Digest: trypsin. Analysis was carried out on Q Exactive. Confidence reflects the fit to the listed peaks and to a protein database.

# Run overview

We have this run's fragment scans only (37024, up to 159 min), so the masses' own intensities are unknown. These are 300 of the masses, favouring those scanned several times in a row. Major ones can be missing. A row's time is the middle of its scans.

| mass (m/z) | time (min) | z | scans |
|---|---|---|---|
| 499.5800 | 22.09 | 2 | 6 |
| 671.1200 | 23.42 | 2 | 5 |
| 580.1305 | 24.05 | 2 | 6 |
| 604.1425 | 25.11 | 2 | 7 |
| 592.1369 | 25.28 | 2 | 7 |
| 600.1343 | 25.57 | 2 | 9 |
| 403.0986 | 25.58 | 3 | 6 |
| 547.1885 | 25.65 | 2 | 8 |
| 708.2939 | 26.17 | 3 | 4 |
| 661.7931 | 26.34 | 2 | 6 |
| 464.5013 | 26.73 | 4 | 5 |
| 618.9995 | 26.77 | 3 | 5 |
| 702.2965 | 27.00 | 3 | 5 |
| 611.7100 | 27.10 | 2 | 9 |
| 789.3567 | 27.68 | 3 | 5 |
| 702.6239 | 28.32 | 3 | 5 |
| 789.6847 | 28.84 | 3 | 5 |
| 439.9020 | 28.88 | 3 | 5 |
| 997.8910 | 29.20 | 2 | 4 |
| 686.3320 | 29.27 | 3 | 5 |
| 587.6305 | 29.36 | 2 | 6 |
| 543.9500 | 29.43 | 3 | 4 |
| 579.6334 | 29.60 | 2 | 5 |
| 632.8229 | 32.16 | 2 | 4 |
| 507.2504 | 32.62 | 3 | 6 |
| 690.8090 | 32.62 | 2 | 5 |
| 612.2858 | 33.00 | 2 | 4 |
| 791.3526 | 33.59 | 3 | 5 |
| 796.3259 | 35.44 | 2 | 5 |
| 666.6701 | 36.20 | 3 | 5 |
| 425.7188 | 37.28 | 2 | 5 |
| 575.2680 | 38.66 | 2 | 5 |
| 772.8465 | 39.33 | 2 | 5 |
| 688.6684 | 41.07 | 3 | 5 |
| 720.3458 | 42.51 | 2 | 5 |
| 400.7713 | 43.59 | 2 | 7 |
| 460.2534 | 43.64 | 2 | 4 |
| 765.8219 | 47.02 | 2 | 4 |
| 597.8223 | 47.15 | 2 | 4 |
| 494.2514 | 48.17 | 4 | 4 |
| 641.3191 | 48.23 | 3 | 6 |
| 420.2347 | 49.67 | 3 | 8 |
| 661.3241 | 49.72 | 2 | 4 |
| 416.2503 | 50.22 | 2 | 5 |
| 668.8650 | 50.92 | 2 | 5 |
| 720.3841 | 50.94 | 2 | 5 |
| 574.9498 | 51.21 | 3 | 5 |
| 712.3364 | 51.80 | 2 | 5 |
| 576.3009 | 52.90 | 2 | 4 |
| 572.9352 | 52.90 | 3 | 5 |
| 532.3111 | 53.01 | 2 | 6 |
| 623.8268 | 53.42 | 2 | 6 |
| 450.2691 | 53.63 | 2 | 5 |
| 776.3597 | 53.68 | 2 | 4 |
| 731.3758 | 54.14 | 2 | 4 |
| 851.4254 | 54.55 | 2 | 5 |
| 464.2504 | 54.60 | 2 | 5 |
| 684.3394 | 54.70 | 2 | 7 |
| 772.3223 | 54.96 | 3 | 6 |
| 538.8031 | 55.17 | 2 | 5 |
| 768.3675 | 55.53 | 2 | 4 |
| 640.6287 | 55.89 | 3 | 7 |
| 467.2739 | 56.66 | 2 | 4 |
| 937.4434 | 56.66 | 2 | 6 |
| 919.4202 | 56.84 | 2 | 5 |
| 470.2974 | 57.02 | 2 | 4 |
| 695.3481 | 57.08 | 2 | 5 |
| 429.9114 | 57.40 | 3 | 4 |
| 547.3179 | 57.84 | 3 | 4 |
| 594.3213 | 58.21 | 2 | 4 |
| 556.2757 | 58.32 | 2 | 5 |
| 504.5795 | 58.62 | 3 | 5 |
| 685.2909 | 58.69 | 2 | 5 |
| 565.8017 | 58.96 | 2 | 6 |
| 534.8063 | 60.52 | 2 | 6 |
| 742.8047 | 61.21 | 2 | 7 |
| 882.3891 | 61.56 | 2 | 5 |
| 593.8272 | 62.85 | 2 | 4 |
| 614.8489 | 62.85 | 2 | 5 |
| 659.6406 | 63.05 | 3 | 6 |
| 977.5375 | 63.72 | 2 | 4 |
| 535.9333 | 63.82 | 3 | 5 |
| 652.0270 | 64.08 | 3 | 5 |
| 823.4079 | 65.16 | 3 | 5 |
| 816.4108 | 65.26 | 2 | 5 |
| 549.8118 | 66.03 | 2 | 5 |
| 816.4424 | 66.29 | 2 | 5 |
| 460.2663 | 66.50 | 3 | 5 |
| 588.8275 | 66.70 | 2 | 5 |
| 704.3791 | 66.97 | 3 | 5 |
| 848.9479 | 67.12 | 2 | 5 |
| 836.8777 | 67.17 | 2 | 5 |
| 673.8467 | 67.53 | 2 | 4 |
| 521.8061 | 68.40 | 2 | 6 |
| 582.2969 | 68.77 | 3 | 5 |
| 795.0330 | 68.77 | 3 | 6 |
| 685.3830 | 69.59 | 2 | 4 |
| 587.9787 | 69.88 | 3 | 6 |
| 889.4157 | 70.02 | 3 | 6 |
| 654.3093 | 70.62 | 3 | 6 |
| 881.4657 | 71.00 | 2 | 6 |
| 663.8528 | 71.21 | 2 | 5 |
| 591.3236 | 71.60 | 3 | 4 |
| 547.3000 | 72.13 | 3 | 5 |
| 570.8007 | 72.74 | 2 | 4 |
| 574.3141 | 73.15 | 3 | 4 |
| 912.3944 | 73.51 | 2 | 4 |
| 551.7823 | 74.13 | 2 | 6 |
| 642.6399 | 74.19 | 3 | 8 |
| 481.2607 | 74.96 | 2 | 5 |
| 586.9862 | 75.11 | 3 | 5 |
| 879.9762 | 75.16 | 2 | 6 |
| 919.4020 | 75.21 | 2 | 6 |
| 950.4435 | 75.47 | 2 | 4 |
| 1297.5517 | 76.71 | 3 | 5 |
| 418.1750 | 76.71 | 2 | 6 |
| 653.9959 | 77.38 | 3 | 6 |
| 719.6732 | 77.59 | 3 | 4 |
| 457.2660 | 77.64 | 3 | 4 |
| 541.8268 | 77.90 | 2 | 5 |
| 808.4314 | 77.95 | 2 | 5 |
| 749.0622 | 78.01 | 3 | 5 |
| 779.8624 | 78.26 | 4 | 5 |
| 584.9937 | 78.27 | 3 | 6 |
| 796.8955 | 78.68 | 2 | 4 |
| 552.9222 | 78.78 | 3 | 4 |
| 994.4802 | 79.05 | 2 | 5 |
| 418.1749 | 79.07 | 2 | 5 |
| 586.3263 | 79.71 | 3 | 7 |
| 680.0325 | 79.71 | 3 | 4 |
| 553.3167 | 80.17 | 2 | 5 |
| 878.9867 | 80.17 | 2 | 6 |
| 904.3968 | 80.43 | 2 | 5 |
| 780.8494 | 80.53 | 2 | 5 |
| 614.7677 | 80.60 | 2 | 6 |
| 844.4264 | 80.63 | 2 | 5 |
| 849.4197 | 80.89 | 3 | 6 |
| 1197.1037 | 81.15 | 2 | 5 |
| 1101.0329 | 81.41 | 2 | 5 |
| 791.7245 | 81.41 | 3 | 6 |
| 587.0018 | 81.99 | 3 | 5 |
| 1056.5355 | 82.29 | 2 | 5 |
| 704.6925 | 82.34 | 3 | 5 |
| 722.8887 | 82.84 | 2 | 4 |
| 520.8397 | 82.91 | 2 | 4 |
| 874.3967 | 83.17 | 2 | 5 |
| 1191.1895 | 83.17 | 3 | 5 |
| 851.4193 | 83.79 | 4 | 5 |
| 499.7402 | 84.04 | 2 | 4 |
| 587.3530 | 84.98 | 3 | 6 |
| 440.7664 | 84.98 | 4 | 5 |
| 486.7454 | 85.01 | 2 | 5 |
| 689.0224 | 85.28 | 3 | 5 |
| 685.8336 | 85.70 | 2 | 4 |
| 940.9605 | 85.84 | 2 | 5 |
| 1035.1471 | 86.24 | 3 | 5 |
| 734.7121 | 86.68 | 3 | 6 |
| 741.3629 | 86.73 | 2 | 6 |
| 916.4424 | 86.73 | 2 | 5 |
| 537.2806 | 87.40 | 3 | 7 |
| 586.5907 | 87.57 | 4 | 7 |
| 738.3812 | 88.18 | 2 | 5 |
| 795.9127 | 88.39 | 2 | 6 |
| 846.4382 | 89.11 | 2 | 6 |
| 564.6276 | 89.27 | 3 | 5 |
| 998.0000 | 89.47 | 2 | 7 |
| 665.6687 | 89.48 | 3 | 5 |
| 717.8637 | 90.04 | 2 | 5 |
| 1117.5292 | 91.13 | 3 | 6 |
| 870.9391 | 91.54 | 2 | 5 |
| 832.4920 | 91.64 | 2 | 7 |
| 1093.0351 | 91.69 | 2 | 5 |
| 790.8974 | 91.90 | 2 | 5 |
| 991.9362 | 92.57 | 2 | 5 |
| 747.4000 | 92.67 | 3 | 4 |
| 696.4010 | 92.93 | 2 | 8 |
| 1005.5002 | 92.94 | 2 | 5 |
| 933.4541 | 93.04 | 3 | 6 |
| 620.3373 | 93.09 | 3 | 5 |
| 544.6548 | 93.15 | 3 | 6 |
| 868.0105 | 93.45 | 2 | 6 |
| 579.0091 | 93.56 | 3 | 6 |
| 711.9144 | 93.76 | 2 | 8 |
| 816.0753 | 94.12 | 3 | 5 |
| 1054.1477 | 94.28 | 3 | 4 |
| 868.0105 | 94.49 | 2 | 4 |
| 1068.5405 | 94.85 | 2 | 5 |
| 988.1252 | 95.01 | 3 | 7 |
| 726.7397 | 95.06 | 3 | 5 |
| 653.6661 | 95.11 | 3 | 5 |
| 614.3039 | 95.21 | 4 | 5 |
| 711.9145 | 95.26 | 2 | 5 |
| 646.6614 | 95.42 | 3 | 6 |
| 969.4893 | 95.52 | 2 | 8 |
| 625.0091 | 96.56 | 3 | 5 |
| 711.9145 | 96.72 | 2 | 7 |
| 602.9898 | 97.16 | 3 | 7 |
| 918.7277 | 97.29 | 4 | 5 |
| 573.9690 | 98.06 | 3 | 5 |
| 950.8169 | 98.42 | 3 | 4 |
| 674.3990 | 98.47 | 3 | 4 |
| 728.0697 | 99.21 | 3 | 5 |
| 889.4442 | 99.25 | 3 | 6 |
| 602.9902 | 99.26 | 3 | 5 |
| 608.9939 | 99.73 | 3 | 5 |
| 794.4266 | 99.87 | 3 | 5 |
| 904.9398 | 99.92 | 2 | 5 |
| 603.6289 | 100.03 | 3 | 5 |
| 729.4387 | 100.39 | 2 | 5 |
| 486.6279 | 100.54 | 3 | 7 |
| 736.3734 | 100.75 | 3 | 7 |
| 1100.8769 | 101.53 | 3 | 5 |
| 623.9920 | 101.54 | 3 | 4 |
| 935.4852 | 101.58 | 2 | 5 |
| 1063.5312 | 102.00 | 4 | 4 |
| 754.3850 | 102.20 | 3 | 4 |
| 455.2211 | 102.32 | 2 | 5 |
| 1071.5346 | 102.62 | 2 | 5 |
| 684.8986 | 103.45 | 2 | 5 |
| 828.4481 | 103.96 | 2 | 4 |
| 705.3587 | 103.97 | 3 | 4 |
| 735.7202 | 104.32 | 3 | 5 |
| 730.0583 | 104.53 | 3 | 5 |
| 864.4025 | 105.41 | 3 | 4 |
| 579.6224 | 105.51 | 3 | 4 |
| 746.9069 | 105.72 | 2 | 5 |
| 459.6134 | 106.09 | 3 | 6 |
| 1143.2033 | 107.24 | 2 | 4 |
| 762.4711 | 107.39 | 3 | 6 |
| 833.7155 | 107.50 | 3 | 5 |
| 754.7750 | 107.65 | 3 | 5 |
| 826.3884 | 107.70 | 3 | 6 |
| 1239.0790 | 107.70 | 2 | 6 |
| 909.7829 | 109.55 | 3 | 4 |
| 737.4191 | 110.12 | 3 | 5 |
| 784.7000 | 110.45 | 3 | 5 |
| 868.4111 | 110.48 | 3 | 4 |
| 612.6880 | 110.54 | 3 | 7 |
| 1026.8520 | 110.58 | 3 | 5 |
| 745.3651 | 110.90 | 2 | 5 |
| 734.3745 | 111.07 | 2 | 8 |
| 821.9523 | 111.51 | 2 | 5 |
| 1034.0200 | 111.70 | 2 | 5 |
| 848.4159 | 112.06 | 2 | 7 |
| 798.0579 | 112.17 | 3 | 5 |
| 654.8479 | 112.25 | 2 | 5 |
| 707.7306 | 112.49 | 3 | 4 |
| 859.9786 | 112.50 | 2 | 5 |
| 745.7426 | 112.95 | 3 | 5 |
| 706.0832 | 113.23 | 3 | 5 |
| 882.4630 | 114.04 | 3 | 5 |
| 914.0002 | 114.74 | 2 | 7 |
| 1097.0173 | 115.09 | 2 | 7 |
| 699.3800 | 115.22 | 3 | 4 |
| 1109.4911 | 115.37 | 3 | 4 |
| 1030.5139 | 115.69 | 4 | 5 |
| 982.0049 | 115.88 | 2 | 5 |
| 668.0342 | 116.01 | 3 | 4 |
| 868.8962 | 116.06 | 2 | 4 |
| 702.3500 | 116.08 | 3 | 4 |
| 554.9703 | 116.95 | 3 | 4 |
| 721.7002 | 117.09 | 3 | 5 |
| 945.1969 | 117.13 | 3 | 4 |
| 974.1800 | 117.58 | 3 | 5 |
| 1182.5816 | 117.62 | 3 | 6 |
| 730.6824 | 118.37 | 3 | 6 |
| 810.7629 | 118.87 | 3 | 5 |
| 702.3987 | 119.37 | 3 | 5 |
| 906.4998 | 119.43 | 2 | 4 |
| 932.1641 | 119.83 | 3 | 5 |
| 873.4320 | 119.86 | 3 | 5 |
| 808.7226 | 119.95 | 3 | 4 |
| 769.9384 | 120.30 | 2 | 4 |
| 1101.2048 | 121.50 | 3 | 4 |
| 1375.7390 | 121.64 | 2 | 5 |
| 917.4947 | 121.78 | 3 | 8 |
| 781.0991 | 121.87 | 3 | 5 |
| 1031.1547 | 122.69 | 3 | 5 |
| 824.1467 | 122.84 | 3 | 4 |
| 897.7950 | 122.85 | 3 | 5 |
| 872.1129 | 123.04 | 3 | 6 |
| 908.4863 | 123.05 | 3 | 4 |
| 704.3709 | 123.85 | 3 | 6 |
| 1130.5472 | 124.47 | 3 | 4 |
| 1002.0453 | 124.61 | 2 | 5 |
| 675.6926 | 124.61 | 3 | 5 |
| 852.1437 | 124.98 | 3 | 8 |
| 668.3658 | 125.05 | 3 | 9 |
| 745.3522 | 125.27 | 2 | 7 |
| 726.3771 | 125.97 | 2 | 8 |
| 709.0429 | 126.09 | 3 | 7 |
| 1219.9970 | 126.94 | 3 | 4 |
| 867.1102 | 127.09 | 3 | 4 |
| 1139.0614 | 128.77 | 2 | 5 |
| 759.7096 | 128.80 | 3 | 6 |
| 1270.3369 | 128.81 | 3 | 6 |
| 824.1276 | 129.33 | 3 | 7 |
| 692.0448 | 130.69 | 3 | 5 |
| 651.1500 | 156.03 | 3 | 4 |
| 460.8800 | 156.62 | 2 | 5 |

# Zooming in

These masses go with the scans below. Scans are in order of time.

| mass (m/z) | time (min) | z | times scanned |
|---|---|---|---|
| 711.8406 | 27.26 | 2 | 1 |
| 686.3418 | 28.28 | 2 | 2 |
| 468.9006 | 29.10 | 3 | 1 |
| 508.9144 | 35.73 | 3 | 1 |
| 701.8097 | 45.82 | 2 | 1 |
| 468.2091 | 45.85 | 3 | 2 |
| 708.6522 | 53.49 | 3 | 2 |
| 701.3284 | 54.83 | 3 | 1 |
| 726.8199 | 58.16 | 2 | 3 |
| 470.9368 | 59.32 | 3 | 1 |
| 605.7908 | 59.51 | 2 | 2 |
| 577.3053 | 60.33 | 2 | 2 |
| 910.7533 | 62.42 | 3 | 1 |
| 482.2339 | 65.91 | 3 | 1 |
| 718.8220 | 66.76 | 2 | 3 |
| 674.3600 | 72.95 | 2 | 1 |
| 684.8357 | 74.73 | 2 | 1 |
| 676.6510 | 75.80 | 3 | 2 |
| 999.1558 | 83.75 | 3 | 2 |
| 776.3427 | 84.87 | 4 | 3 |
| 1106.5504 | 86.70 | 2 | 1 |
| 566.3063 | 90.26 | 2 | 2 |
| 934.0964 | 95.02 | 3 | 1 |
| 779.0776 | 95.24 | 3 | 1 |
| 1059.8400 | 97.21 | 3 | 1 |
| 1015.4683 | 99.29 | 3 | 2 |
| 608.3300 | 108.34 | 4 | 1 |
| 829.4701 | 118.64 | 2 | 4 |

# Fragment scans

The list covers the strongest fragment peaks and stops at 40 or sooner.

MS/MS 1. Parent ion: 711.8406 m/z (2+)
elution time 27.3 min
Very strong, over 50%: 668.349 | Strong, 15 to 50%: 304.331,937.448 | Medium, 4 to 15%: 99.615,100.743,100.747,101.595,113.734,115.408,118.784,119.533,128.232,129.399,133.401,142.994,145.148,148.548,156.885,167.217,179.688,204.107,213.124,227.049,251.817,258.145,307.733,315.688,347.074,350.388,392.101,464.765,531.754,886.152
Likeliest peptide: SAVNNPGDPGNQPR (60%); or something else (40%)
Peak labels:
ion	m/z
b3	258.15
y6	668.35
y9	937.45

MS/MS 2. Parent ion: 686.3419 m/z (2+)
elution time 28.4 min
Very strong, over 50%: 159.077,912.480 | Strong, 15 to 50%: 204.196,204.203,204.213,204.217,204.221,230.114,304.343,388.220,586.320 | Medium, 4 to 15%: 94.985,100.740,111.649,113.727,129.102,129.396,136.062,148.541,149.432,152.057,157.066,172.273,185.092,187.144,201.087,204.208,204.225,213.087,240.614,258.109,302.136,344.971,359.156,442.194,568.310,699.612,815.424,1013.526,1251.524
Likeliest peptide: TGAETPGATPTPGSK (99%)
Peak labels:
ion	m/z
y1-H2O	129.10
b2	159.08
internal-AE	201.09
b3	230.11
internal-GAE	258.11
internal-AET	302.14
b4	359.16
y4	388.22
b5-H2O	442.19
y6-H2O	568.31
y6	586.32
y9	815.42
y10	912.48
y11	1013.53

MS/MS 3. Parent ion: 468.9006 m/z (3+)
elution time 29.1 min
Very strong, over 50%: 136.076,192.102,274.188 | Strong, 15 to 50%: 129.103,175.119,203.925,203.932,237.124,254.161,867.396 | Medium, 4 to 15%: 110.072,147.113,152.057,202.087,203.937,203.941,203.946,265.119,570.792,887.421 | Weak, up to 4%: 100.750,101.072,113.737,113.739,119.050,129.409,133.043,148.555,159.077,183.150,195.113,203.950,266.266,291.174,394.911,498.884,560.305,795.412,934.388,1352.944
Likeliest peptide: YTPRPEGTNDVR (90%)
Peak labels:
ion	m/z
immonium Y	136.08
internal-GT	159.08
y1	175.12
y3++	195.11
a2	237.12
internal-PR	254.16
b2	265.12
y2	274.19
y10++	570.79
y8	887.42

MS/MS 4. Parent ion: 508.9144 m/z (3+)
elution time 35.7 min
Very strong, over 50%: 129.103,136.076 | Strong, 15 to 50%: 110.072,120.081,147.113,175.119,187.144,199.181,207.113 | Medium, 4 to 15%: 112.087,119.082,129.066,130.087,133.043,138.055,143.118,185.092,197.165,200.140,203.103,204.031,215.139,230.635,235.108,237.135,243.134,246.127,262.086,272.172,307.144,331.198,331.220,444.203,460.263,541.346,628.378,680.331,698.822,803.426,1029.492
Likeliest peptide: KLEDTTDFDERR (90%)
Peak labels:
ion	m/z
immonium R-NH3	112.09
immonium F	120.08
y1	175.12
y3++	230.64
y2	331.22
y3	460.26
y11++	698.82

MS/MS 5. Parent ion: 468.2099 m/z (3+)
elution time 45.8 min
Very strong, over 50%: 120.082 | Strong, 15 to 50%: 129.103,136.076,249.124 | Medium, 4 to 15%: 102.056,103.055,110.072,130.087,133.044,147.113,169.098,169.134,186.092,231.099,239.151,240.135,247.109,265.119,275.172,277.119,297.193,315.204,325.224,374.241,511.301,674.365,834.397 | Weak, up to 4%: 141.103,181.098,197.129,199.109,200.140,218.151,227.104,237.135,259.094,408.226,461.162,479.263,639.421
Likeliest peptide: FEEYC(cam)YHVGAK (99%)
Peak labels:
ion	m/z
immonium E	102.06
immonium H	110.07
immonium F	120.08
y1-H2O	129.10
y1-NH3	130.09
immonium C(cam)	133.04
immonium Y	136.08
y1	147.11
y2-H2O	200.14
y2	218.15
internal-EE-CO	231.10
internal-HV	237.14
a2	249.12
internal-EE	259.09
y3	275.17
b2	277.12
y4	374.24
internal-C(cam)YH	461.16
y5	511.30
y6	674.37
y7	834.40

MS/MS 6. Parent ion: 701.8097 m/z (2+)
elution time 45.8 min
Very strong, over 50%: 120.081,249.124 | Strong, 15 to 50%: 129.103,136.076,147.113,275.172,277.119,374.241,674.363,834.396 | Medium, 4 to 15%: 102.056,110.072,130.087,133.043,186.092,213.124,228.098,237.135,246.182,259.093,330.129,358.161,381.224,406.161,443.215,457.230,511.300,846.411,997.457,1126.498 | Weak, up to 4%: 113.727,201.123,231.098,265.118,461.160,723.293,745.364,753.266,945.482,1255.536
The same neutral mass as scan 5, in a different charge state and at about the same time. The peaks in common include that scan's b2, y1, y3, y4, y5, y6 and y7.
Likeliest peptide: FEEYC(cam)YHVGAK (99%)
Peak labels:
ion	m/z
immonium E	102.06
immonium H	110.07
immonium F	120.08
y1-H2O	129.10
y1-NH3	130.09
immonium C(cam)	133.04
immonium Y	136.08
y1	147.11
y2-NH3	201.12
internal-EE-CO	231.10
internal-HV	237.14
a2	249.12
internal-EE	259.09
y3	275.17
b2	277.12
y4	374.24
b3	406.16
internal-C(cam)YH	461.16
y5	511.30
y6	674.36
y7	834.40
y8	997.46
y9	1126.50
y10	1255.54

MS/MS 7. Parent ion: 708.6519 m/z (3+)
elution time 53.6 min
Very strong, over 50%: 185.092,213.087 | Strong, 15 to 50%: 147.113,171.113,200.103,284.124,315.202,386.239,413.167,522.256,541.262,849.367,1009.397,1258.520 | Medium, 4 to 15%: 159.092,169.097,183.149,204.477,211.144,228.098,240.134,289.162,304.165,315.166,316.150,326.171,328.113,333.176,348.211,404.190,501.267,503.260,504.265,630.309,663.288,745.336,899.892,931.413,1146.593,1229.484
Likeliest peptide: IPDPDAEKPDDWDEDAPAK (99%)
Peak labels:
ion	m/z
y1	147.11
immonium W	159.09
a2	183.15
b2	211.14
internal-APA	240.13
internal-PDA	284.12
y3	315.20
b3	326.17
internal-DPD	328.11
y4	386.24
internal-PDAE	413.17
y5	501.27
internal-PDAEK	541.26
y6	630.31
y7	745.34
y16++	899.89
y8	931.41
y11	1258.52

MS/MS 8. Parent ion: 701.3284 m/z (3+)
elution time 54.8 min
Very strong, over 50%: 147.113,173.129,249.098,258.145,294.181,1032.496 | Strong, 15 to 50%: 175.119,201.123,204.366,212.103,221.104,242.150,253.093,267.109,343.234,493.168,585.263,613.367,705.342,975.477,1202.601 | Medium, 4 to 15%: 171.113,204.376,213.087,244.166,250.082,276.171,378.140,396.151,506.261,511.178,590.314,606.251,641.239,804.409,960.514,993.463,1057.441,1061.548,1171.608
Likeliest peptide: EHEDLKDEIDSREPDFK (90%)
Peak labels:
ion	m/z
y1	147.11
b2-H2O	249.10
b2	267.11
y2-H2O	276.17
y2	294.18
b3-H2O	378.14
b3	396.15
b4-H2O	493.17
y4	506.26
b4	511.18
b5-H2O	606.25
y8	993.46

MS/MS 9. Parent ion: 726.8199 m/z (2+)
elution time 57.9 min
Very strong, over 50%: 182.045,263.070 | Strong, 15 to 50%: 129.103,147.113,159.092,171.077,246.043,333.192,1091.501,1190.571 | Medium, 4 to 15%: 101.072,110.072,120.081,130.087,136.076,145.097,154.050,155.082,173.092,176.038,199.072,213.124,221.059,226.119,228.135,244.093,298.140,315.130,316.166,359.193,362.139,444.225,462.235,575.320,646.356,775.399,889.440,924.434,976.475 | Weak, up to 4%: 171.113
Likeliest peptide: DM(ox)VDSNEALEWK (99%)
Peak labels:
ion	m/z
y1-H2O	129.10
y1-NH3	130.09
y1	147.11
immonium W	159.09
b2-CH4SO	199.07
internal-NE	244.09
b2	263.07
b3-CH4SO	298.14
internal-NEA	315.13
y2-NH3	316.17
y2	333.19
b3	362.14
y3-H2O	444.23
y3	462.24
y4	575.32
y5	646.36
y6	775.40
y7	889.44
y8	976.48
y9	1091.50
y10	1190.57

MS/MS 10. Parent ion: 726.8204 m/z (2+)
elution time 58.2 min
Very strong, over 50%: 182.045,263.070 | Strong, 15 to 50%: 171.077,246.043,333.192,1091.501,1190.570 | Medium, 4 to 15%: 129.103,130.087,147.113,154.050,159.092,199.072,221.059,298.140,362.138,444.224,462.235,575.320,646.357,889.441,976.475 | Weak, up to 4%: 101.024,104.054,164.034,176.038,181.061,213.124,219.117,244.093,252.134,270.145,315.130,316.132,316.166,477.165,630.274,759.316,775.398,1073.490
The same precursor as scan 9 and at about the same time. Recurring here: scan 9's y3, y4, y5, y6, y7, y8, y9 and y10.
Likeliest peptide: DM(ox)VDSNEALEWK (99%)
Peak labels:
ion	m/z
immonium M	104.05
y1-H2O	129.10
y1-NH3	130.09
y1	147.11
immonium W	159.09
b2-CH4SO	199.07
internal-NE	244.09
b2	263.07
b3-CH4SO	298.14
internal-NEA	315.13
y2-NH3	316.17
y2	333.19
b3	362.14
y3-H2O	444.22
y3	462.24
b4	477.17
y4	575.32
y5	646.36
y6	775.40
y7	889.44
y8	976.48
y9-H2O	1073.49
y9	1091.50
y10	1190.57

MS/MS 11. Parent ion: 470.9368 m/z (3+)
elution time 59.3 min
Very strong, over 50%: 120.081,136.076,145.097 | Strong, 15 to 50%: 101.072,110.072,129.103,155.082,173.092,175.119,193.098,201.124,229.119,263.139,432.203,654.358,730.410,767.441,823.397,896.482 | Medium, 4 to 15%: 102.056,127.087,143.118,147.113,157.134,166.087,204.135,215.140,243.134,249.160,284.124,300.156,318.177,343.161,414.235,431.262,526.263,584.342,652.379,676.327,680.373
Likeliest peptide: KNDLLPGEIINGK (90%)
Peak labels:
ion	m/z
immonium E	102.06
y1-H2O	129.10
y1	147.11
y2	204.14
y3	318.18
y8++	414.24
y4	431.26
b5	584.34
y7	730.41

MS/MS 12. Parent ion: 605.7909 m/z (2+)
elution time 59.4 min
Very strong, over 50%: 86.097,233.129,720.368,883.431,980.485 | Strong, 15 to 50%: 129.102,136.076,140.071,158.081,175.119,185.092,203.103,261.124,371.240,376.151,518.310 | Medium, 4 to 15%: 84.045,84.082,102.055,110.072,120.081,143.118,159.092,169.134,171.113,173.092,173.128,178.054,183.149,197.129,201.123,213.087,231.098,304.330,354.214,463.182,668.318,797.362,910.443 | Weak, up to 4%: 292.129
Likeliest peptide: ETPYDSFPVR (99%)
Peak labels:
ion	m/z
immonium E-H2O	84.05
a1	102.06
immonium F	120.08
immonium Y	136.08
internal-PV-CO	169.13
y1	175.12
internal-PV	197.13
a2	203.10
b2-H2O	213.09
b2	231.10
internal-PY-CO	233.13
internal-PY	261.12
y3-NH3	354.21
y3	371.24
internal-PYD	376.15
internal-PYDS	463.18
y4	518.31
y6	720.37
y7	883.43
y8	980.49

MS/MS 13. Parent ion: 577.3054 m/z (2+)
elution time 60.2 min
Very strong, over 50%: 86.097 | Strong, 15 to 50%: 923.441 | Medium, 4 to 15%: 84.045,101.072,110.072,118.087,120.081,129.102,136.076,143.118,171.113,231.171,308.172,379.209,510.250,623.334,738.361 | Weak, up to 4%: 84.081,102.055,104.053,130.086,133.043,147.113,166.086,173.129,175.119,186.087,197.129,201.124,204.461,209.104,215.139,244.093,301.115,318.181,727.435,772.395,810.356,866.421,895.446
Likeliest peptide: VAHAMIDQGLV (99%)
Peak labels:
ion	m/z
immonium Q-NH3	84.05
immonium L/I	86.10
immonium Q	101.07
immonium M	104.05
immonium H	110.07
y1	118.09
a2	143.12
b2	171.11
internal-QG	186.09
internal-AH	209.10
y2	231.17
internal-DQ	244.09
internal-DQG	301.12
b3	308.17
b4	379.21
b5	510.25
b6	623.33
b7	738.36
b8	866.42
a9	895.45
b9	923.44

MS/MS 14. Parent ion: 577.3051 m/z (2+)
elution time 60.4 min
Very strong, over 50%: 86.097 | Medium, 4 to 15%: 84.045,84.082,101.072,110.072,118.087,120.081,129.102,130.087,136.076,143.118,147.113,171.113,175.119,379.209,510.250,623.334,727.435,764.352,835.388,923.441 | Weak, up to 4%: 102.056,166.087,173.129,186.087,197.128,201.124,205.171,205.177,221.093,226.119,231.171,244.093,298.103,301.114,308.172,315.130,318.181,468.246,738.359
Same precursor as scan 13 and at about the same time. Recurring here: that scan's b3, b4, b5, b6, b7, b9, y1 and y2.
Likeliest peptide: VAHAMIDQGLV (99%)
Peak labels:
ion	m/z
immonium Q-NH3	84.05
immonium L/I	86.10
immonium Q	101.07
immonium H	110.07
y1	118.09
a2	143.12
b2	171.11
internal-QG	186.09
y2	231.17
internal-DQ	244.09
internal-DQG	301.11
b3	308.17
b4	379.21
b5	510.25
b6	623.33
b7	738.36
b9	923.44

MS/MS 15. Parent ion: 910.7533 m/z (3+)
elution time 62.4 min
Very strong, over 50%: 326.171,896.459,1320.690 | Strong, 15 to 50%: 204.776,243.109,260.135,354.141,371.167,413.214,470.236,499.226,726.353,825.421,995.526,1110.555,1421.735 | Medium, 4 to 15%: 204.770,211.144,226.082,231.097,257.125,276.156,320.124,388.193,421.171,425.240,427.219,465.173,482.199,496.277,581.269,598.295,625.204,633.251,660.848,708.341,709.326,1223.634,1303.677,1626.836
Likeliest peptide: GANQQC(cam)TTEDGFTPIDVAVQQGHEK (99%)
Peak labels:
ion	m/z
internal-PI	211.14
b3-NH3	226.08
internal-TE	231.10
b3	243.11
internal-QQ	257.13
y2	276.16
internal-DGF	320.12
internal-PID	326.17
b4-NH3	354.14
b4	371.17
y3	413.21
internal-DGFT	421.17
internal-PIDV	425.24
internal-TPID	427.22
y4	470.24
b5-NH3	482.20
internal-PIDVA	496.28
b5	499.23
y5-NH3	581.27
y5	598.30
y12++	660.85
y6-H2O	708.34
y6-NH3	709.33
y6	726.35
y7	825.42
y8	896.46
y9	995.53
y10	1110.56
y11	1223.63
y12	1320.69
y13	1421.74

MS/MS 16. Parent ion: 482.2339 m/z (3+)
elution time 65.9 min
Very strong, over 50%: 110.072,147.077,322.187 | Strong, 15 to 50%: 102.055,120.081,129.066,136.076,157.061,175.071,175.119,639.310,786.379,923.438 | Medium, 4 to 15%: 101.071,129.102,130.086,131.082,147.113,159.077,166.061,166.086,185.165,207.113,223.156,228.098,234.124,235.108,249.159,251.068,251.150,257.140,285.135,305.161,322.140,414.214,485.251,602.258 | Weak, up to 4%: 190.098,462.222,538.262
Likeliest peptide: SSAYIHFTTDFR (99%)
Peak labels:
ion	m/z
immonium H	110.07
immonium F	120.08
internal-SA-CO	131.08
immonium Y	136.08
a2	147.08
b2-H2O	157.06
internal-SA	159.08
b2	175.07
y1	175.12
internal-AY-CO	207.11
internal-IH-CO	223.16
b3-H2O	228.10
internal-AY	235.11
internal-IH	251.15
internal-HF-CO	257.14
internal-HF	285.14
y2-NH3	305.16
internal-SAY	322.14
y2	322.19
internal-YIH	414.21
y7++	462.22
internal-AYIH	485.25
y4	538.26
y5	639.31
y6	786.38
y7	923.44

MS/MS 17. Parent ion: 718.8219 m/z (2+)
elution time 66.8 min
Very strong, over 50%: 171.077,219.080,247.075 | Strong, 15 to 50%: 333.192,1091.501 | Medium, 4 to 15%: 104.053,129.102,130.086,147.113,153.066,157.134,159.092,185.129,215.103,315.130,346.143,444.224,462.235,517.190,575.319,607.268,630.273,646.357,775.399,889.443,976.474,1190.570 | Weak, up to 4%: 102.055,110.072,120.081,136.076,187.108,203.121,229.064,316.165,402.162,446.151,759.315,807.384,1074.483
Against scan 9, the neutral mass is about 16.00 Da lighter. Recurring here: that scan's y3, y4, y5, y6, y7, y8, y9 and y10. Shifted by that mass: that scan's b2 to 247.08, b3 to 346.14.
Likeliest peptide: DMVDSNEALEWK (99%)
Peak labels:
ion	m/z
immonium E	102.06
immonium M	104.05
y1-H2O	129.10
y1-NH3	130.09
y1	147.11
internal-AL-CO	157.13
immonium W	159.09
internal-AL	185.13
internal-VD-CO	187.11
internal-VD	215.10
a2	219.08
b2-H2O	229.06
b2	247.08
internal-NEA	315.13
y2-NH3	316.17
y2	333.19
b3	346.14
internal-SNEA	402.16
y3-H2O	444.22
internal-DSNE	446.15
y3	462.24
y4	575.32
y5	646.36
y6	775.40
y7	889.44
y8	976.47
y9-NH3	1074.48
y9	1091.50
y10	1190.57

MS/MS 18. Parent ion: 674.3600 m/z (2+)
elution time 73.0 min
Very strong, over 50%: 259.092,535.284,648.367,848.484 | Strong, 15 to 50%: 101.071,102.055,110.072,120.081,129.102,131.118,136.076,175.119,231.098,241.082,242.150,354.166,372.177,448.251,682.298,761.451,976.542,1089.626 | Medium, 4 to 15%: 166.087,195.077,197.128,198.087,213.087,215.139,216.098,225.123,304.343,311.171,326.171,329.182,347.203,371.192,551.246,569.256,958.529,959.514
Likeliest peptide: EELQSLLSTATR (99%)
Peak labels:
ion	m/z
immonium Q	101.07
a1	102.06
y1	175.12
internal-QS-H2O	198.09
internal-QS	216.10
a2	231.10
b2-H2O	241.08
internal-LQ	242.15
b2	259.09
internal-LQS-H2O	311.17
internal-LQS	329.18
y3	347.20
b3-H2O	354.17
internal-ELQ	371.19
b3	372.18
y4	448.25
y5	535.28
b5-H2O	569.26
y6	648.37
y7	761.45
y8	848.48
y9-H2O	958.53
y9-NH3	959.51
y9	976.54
y10	1089.63

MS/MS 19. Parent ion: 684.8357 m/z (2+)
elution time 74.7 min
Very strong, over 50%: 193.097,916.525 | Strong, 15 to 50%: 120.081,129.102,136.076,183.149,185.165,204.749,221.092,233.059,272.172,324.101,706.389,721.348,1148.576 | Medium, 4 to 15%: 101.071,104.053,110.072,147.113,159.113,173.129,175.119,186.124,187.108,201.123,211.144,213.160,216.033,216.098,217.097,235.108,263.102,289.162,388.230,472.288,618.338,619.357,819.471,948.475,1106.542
Likeliest peptide: not identified

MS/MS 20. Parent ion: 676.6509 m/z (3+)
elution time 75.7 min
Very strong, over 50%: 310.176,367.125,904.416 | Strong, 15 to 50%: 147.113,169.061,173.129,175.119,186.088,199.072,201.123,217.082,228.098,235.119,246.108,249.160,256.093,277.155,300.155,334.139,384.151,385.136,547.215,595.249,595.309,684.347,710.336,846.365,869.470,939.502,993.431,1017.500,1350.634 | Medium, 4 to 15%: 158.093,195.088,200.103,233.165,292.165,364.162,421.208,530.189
Likeliest peptide: QGSEYIADFIGHDGVEYK (90%)
Peak labels:
ion	m/z
y1	147.11
a2	158.09
b2-NH3	169.06
b2	186.09
internal-GH	195.09
internal-SE-H2O	199.07
internal-SE	217.08
internal-YI-CO	249.16
b3-NH3	256.09
internal-YI	277.16
y2-H2O	292.17
internal-IAD	300.16
y2	310.18
internal-ADF	334.14
b4-H2O	384.15
b4-NH3	385.14
y3-H2O	421.21
b5-H2O	547.22
y5	595.31
y6	710.34
b8-H2O	846.37
y8	904.42
b9-H2O	993.43
y9	1017.50
y12	1350.63

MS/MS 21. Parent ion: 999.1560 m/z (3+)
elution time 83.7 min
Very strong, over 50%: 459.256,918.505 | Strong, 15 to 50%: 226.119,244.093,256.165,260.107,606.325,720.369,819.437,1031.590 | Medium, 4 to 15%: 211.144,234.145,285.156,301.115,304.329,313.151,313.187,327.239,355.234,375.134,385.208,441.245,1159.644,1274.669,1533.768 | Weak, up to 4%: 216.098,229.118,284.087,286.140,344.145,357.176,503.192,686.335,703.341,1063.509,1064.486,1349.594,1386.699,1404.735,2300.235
Likeliest peptide: GVVVEDSSGYANNGIMQDGAIVVNFPQSK (99%)
Peak labels:
ion	m/z
internal-QS	216.10
internal-PQ	226.12
internal-VE	229.12
y2	234.15
internal-QD	244.09
b3	256.17
internal-MQ	260.11
internal-NGI	285.16
internal-QDG	301.12
internal-PQS	313.15
internal-VVN	313.19
a4	327.24
internal-VED	344.15
b4	355.23
internal-DGAI	357.18
internal-MQD	375.13
y4-H2O	441.25
y4	459.26
y5	606.33
b7	686.34
y6-NH3	703.34
y6	720.37
y7	819.44
y8	918.51
y9	1031.59
b11	1064.49
y11	1159.64
y12	1274.67
b14	1349.59
y14	1533.77

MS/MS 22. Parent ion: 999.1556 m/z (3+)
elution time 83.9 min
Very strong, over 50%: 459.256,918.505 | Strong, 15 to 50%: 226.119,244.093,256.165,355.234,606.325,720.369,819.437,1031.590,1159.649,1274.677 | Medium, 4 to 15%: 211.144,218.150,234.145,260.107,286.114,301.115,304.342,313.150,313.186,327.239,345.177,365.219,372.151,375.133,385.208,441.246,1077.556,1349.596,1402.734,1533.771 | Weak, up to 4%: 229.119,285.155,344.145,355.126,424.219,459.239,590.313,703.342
Same precursor as scan 21 and at about the same time. Shared peaks include scan 21's y5, y6, y7, y8, y9, y11, y12 and y14.
Likeliest peptide: GVVVEDSSGYANNGIMQDGAIVVNFPQSK (99%)
Peak labels:
ion	m/z
internal-PQ	226.12
internal-VE	229.12
y2	234.15
internal-QD	244.09
b3	256.17
internal-MQ	260.11
internal-NGI	285.16
internal-NNG	286.11
internal-QDG	301.12
internal-PQS	313.15
internal-VVN	313.19
a4	327.24
internal-VED	344.15
y3-NH3	345.18
b4	355.23
internal-QDGA	372.15
internal-MQD	375.13
y4-H2O	441.25
y4	459.26
y5	606.33
y6-NH3	703.34
y6	720.37
y7	819.44
y8	918.51
y9	1031.59
y11	1159.65
y12	1274.68
b14	1349.60
y13	1402.73
y14	1533.77

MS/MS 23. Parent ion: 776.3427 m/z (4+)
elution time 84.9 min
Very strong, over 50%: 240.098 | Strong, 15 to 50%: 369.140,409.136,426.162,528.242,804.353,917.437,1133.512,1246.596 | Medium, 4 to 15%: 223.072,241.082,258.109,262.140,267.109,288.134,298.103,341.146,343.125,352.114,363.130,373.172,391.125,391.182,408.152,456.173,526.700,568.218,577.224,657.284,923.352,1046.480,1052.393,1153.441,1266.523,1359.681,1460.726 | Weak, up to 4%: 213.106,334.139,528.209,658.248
Likeliest peptide: EQEGFPNEDESNHETILSEIFEHEDK (90%)
Peak labels:
ion	m/z
b2-H2O	240.10
b2-NH3	241.08
b2	258.11
y2	262.14
internal-HE	267.11
internal-EGF	334.14
internal-PNE	341.15
b3-H2O	369.14
y3-H2O	373.17
y3	391.18
b4-H2O	426.16
internal-PNED	456.17
y4	528.24
y5	657.28
y6	804.35
y7	917.44
y8	1046.48
y9	1133.51
y10	1246.60
y11	1359.68
y12	1460.73

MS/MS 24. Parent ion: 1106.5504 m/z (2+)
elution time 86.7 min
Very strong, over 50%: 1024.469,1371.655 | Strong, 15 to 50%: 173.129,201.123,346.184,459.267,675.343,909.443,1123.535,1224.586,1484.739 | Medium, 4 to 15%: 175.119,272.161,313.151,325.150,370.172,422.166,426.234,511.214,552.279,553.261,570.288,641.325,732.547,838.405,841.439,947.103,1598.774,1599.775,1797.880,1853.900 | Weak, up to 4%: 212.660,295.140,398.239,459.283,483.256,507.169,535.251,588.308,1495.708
Likeliest peptide: SIASGPTNIFTVDAYSELGNR (99%)
Peak labels:
ion	m/z
a2	173.13
y1	175.12
b2	201.12
b3	272.16
internal-PTN-H2O	295.14
internal-PTN	313.15
y3	346.18
internal-GPTN	370.17
internal-PTNI	426.23
y4	459.27
y5	588.31
y6	675.34
y7	838.41
b9	841.44
y8	909.44
y9	1024.47
y10	1123.54
y11	1224.59
y12	1371.66
y13	1484.74
y14	1598.77
y14 M+1	1599.78
y17	1853.90

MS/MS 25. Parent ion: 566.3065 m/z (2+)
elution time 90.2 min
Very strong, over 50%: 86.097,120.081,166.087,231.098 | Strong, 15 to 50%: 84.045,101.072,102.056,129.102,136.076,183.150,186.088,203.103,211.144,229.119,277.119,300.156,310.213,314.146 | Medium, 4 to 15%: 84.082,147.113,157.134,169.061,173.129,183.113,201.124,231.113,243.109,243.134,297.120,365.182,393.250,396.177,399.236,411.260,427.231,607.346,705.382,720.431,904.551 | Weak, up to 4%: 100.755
Likeliest peptide: ANQLPLVTEF (99%)
Peak labels:
ion	m/z
immonium E-H2O	84.05
immonium L/I	86.10
immonium Q	101.07
immonium E	102.06
immonium F	120.08
y1	166.09
b2-NH3	169.06
internal-VT-CO	173.13
internal-VT-H2O	183.11
internal-LP-CO	183.15
b2	186.09
internal-VT	201.12
internal-TE-CO	203.10
internal-LP	211.14
internal-TE	231.10
internal-NQ	243.11
y2-H2O	277.12
b3-NH3	297.12
internal-PLV	310.21
b3	314.15
y3	396.18
a4	399.24
internal-PLVT	411.26
b4	427.23
y6	705.38

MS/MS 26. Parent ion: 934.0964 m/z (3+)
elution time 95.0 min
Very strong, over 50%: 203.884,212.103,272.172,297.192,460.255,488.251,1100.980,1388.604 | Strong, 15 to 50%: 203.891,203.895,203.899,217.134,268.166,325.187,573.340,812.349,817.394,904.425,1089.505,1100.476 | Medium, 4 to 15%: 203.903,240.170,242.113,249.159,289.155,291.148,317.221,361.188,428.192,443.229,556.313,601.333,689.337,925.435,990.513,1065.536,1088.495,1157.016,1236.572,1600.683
Likeliest peptide: GPGLYIPWC(cam)RPDGEYNWLQC(cam)YR (85%); or something else (15%)
Peak labels:
ion	m/z
b3	212.10
internal-PGL	268.17
a4	297.19
b4	325.19
a5	460.26
b5	488.25
a6	573.34
b6	601.33
internal-PWC(cam)RPD	812.35
y6	925.44
y16++	1100.48
y16++ M+1	1100.98
y17++	1157.02
y10	1388.60
y12	1600.68

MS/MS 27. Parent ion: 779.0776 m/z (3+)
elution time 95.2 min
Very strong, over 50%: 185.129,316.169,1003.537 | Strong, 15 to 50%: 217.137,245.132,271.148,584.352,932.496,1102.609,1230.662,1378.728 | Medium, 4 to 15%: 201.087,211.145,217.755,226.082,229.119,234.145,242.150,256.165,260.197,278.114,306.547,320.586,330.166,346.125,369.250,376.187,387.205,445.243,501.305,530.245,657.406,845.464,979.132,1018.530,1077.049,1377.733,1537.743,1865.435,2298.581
Likeliest peptide: ALMLAETDLFQVASGMRPAVSK (99%)
Peak labels:
ion	m/z
b2	185.13
internal-AE	201.09
internal-LM-CO	217.14
internal-DL	229.12
y2	234.15
y5-H2O++	242.15
internal-LM	245.13
b3	316.17
internal-TDL	330.17
internal-ETD	346.13
internal-DLF	376.19
y5	501.31
y6	657.41
y8	845.46
y9	932.50
y10	1003.54
y11	1102.61
y12	1230.66
y13	1377.73

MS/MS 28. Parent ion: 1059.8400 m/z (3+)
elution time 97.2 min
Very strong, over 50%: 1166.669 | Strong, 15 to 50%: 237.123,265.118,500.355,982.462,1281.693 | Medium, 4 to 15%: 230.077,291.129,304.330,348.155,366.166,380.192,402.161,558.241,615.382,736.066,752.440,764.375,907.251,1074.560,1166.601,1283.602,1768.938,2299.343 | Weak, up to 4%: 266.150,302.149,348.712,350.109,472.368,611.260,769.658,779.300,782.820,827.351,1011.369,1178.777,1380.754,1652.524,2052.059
Likeliest peptide: TYTANDMC(cam)APPANGPSFVDPGFIHDVLLR as its M+2 isotope (90%)
Peak labels:
ion	m/z
internal-ND	230.08
a2	237.12
b2	265.12
internal-APP	266.15
internal-PGF	302.15
b3-H2O	348.16
b3	366.17
internal-PPAN	380.19
internal-TAND	402.16
y4	500.36
y5	615.38
y6	752.44
b7-H2O	779.30
y20++	1074.56
y10	1166.67
y11	1281.69
y12	1380.75
y16	1768.94

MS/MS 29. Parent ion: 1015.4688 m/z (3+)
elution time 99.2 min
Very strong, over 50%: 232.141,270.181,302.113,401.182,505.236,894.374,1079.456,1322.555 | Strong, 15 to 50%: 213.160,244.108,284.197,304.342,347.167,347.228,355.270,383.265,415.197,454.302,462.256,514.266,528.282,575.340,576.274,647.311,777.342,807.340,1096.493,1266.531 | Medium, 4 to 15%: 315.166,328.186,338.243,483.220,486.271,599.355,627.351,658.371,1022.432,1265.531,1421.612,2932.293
Likeliest peptide: WDVLLPTGSGTFEGYVGWGQSC(cam)AASADGR (99%)
Peak labels:
ion	m/z
internal-VL	213.16
y2	232.14
internal-GW	244.11
b2	302.11
internal-DVL	328.19
y3	347.17
b3	401.18
a4	486.27
y5	505.24
b4	514.27
y6	576.27
a5	599.36
b5	627.35
y7	647.31
y8	807.34
y9	894.37
y10	1022.43
y11	1079.46
y12	1265.53
y12 M+1	1266.53
y13	1322.56
y14	1421.61

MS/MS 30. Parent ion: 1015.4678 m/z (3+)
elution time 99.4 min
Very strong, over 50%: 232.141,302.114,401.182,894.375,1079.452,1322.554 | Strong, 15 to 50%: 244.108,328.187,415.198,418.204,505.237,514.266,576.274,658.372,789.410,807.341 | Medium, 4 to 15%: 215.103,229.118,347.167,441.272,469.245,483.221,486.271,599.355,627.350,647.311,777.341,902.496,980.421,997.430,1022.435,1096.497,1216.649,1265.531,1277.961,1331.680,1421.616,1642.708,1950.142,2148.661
The same precursor as scan 29 and at about the same time. Shared peaks include that scan's y7, y8, y9, y10, y11, y12, y13 and y14.
Likeliest peptide: WDVLLPTGSGTFEGYVGWGQSC(cam)AASADGR (99%)
Peak labels:
ion	m/z
internal-DV	215.10
y2	232.14
internal-GW	244.11
b2	302.11
internal-DVL	328.19
y3	347.17
b3	401.18
y4	418.20
internal-DVLL	441.27
a4	486.27
y5	505.24
b4	514.27
y6	576.27
a5	599.36
b5	627.35
y7	647.31
y8	807.34
y9	894.38
y10	1022.44
y11	1079.45
y12	1265.53
y13	1322.55
y14	1421.62

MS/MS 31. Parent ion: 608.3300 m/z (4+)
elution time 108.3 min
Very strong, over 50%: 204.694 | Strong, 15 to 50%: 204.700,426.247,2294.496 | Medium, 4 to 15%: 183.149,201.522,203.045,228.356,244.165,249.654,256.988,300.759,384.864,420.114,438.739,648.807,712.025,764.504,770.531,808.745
Likeliest peptide: not identified

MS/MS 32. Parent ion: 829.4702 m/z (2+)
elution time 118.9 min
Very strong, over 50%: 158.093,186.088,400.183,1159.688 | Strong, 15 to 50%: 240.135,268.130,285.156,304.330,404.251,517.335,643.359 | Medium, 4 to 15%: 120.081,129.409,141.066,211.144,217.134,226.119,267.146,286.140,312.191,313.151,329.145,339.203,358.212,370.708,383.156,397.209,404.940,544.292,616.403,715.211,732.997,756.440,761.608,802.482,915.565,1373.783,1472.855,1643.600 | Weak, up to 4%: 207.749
Likeliest peptide: NAVDVPFLWVISGLK (99%)
Peak labels:
ion	m/z
immonium F	120.08
a2	158.09
b2	186.09
b3-H2O	267.15
b3-NH3	268.13
b3	285.16
internal-AVD	286.14
internal-PFL	358.21
b4-NH3	383.16
b4	400.18
y4	404.25
y5	517.34
internal-PFLW	544.29
y6	616.40
internal-PFLWV	643.36
internal-PFLWVI	756.44
y7	802.48
y8	915.57
y10	1159.69
y12	1373.78
y13	1472.86

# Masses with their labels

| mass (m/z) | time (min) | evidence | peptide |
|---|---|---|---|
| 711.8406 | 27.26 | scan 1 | SAVNNPGDPGNQPR (uncertain) |
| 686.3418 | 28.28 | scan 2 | TGAETPGATPTPGSK |
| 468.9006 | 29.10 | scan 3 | YTPRPEGTNDVR |
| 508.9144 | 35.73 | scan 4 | KLEDTTDFDERR |
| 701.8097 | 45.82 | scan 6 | FEEYC(cam)YHVGAK |
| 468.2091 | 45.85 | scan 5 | FEEYC(cam)YHVGAK |
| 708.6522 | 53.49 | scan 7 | IPDPDAEKPDDWDEDAPAK |
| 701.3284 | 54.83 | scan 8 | EHEDLKDEIDSREPDFK |
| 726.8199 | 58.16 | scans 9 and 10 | DM(ox)VDSNEALEWK |
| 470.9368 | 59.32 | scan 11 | KNDLLPGEIINGK |
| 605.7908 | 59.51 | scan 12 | ETPYDSFPVR |
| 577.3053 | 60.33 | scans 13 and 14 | VAHAMIDQGLV |
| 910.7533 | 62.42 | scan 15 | GANQQC(cam)TTEDGFTPIDVAVQQGHEK |
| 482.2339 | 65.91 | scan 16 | SSAYIHFTTDFR |
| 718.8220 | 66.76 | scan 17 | DMVDSNEALEWK |
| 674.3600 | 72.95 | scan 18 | EELQSLLSTATR |
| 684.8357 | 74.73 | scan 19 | unassigned |
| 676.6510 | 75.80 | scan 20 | QGSEYIADFIGHDGVEYK |
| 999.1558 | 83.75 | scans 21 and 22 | GVVVEDSSGYANNGIMQDGAIVVNFPQSK |
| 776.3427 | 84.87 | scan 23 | EQEGFPNEDESNHETILSEIFEHEDK |
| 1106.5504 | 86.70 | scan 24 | SIASGPTNIFTVDAYSELGNR |
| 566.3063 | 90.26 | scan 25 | ANQLPLVTEF |
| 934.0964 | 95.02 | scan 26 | GPGLYIPWC(cam)RPDGEYNWLQC(cam)YR |
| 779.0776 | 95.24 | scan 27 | ALMLAETDLFQVASGMRPAVSK |
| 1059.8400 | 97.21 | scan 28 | TYTANDMC(cam)APPANGPSFVDPGFIHDVLLR as its M+2 isotope |
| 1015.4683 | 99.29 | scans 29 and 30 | WDVLLPTGSGTFEGYVGWGQSC(cam)AASADGR |
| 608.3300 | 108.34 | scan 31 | unassigned |
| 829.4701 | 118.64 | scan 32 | NAVDVPFLWVISGLK |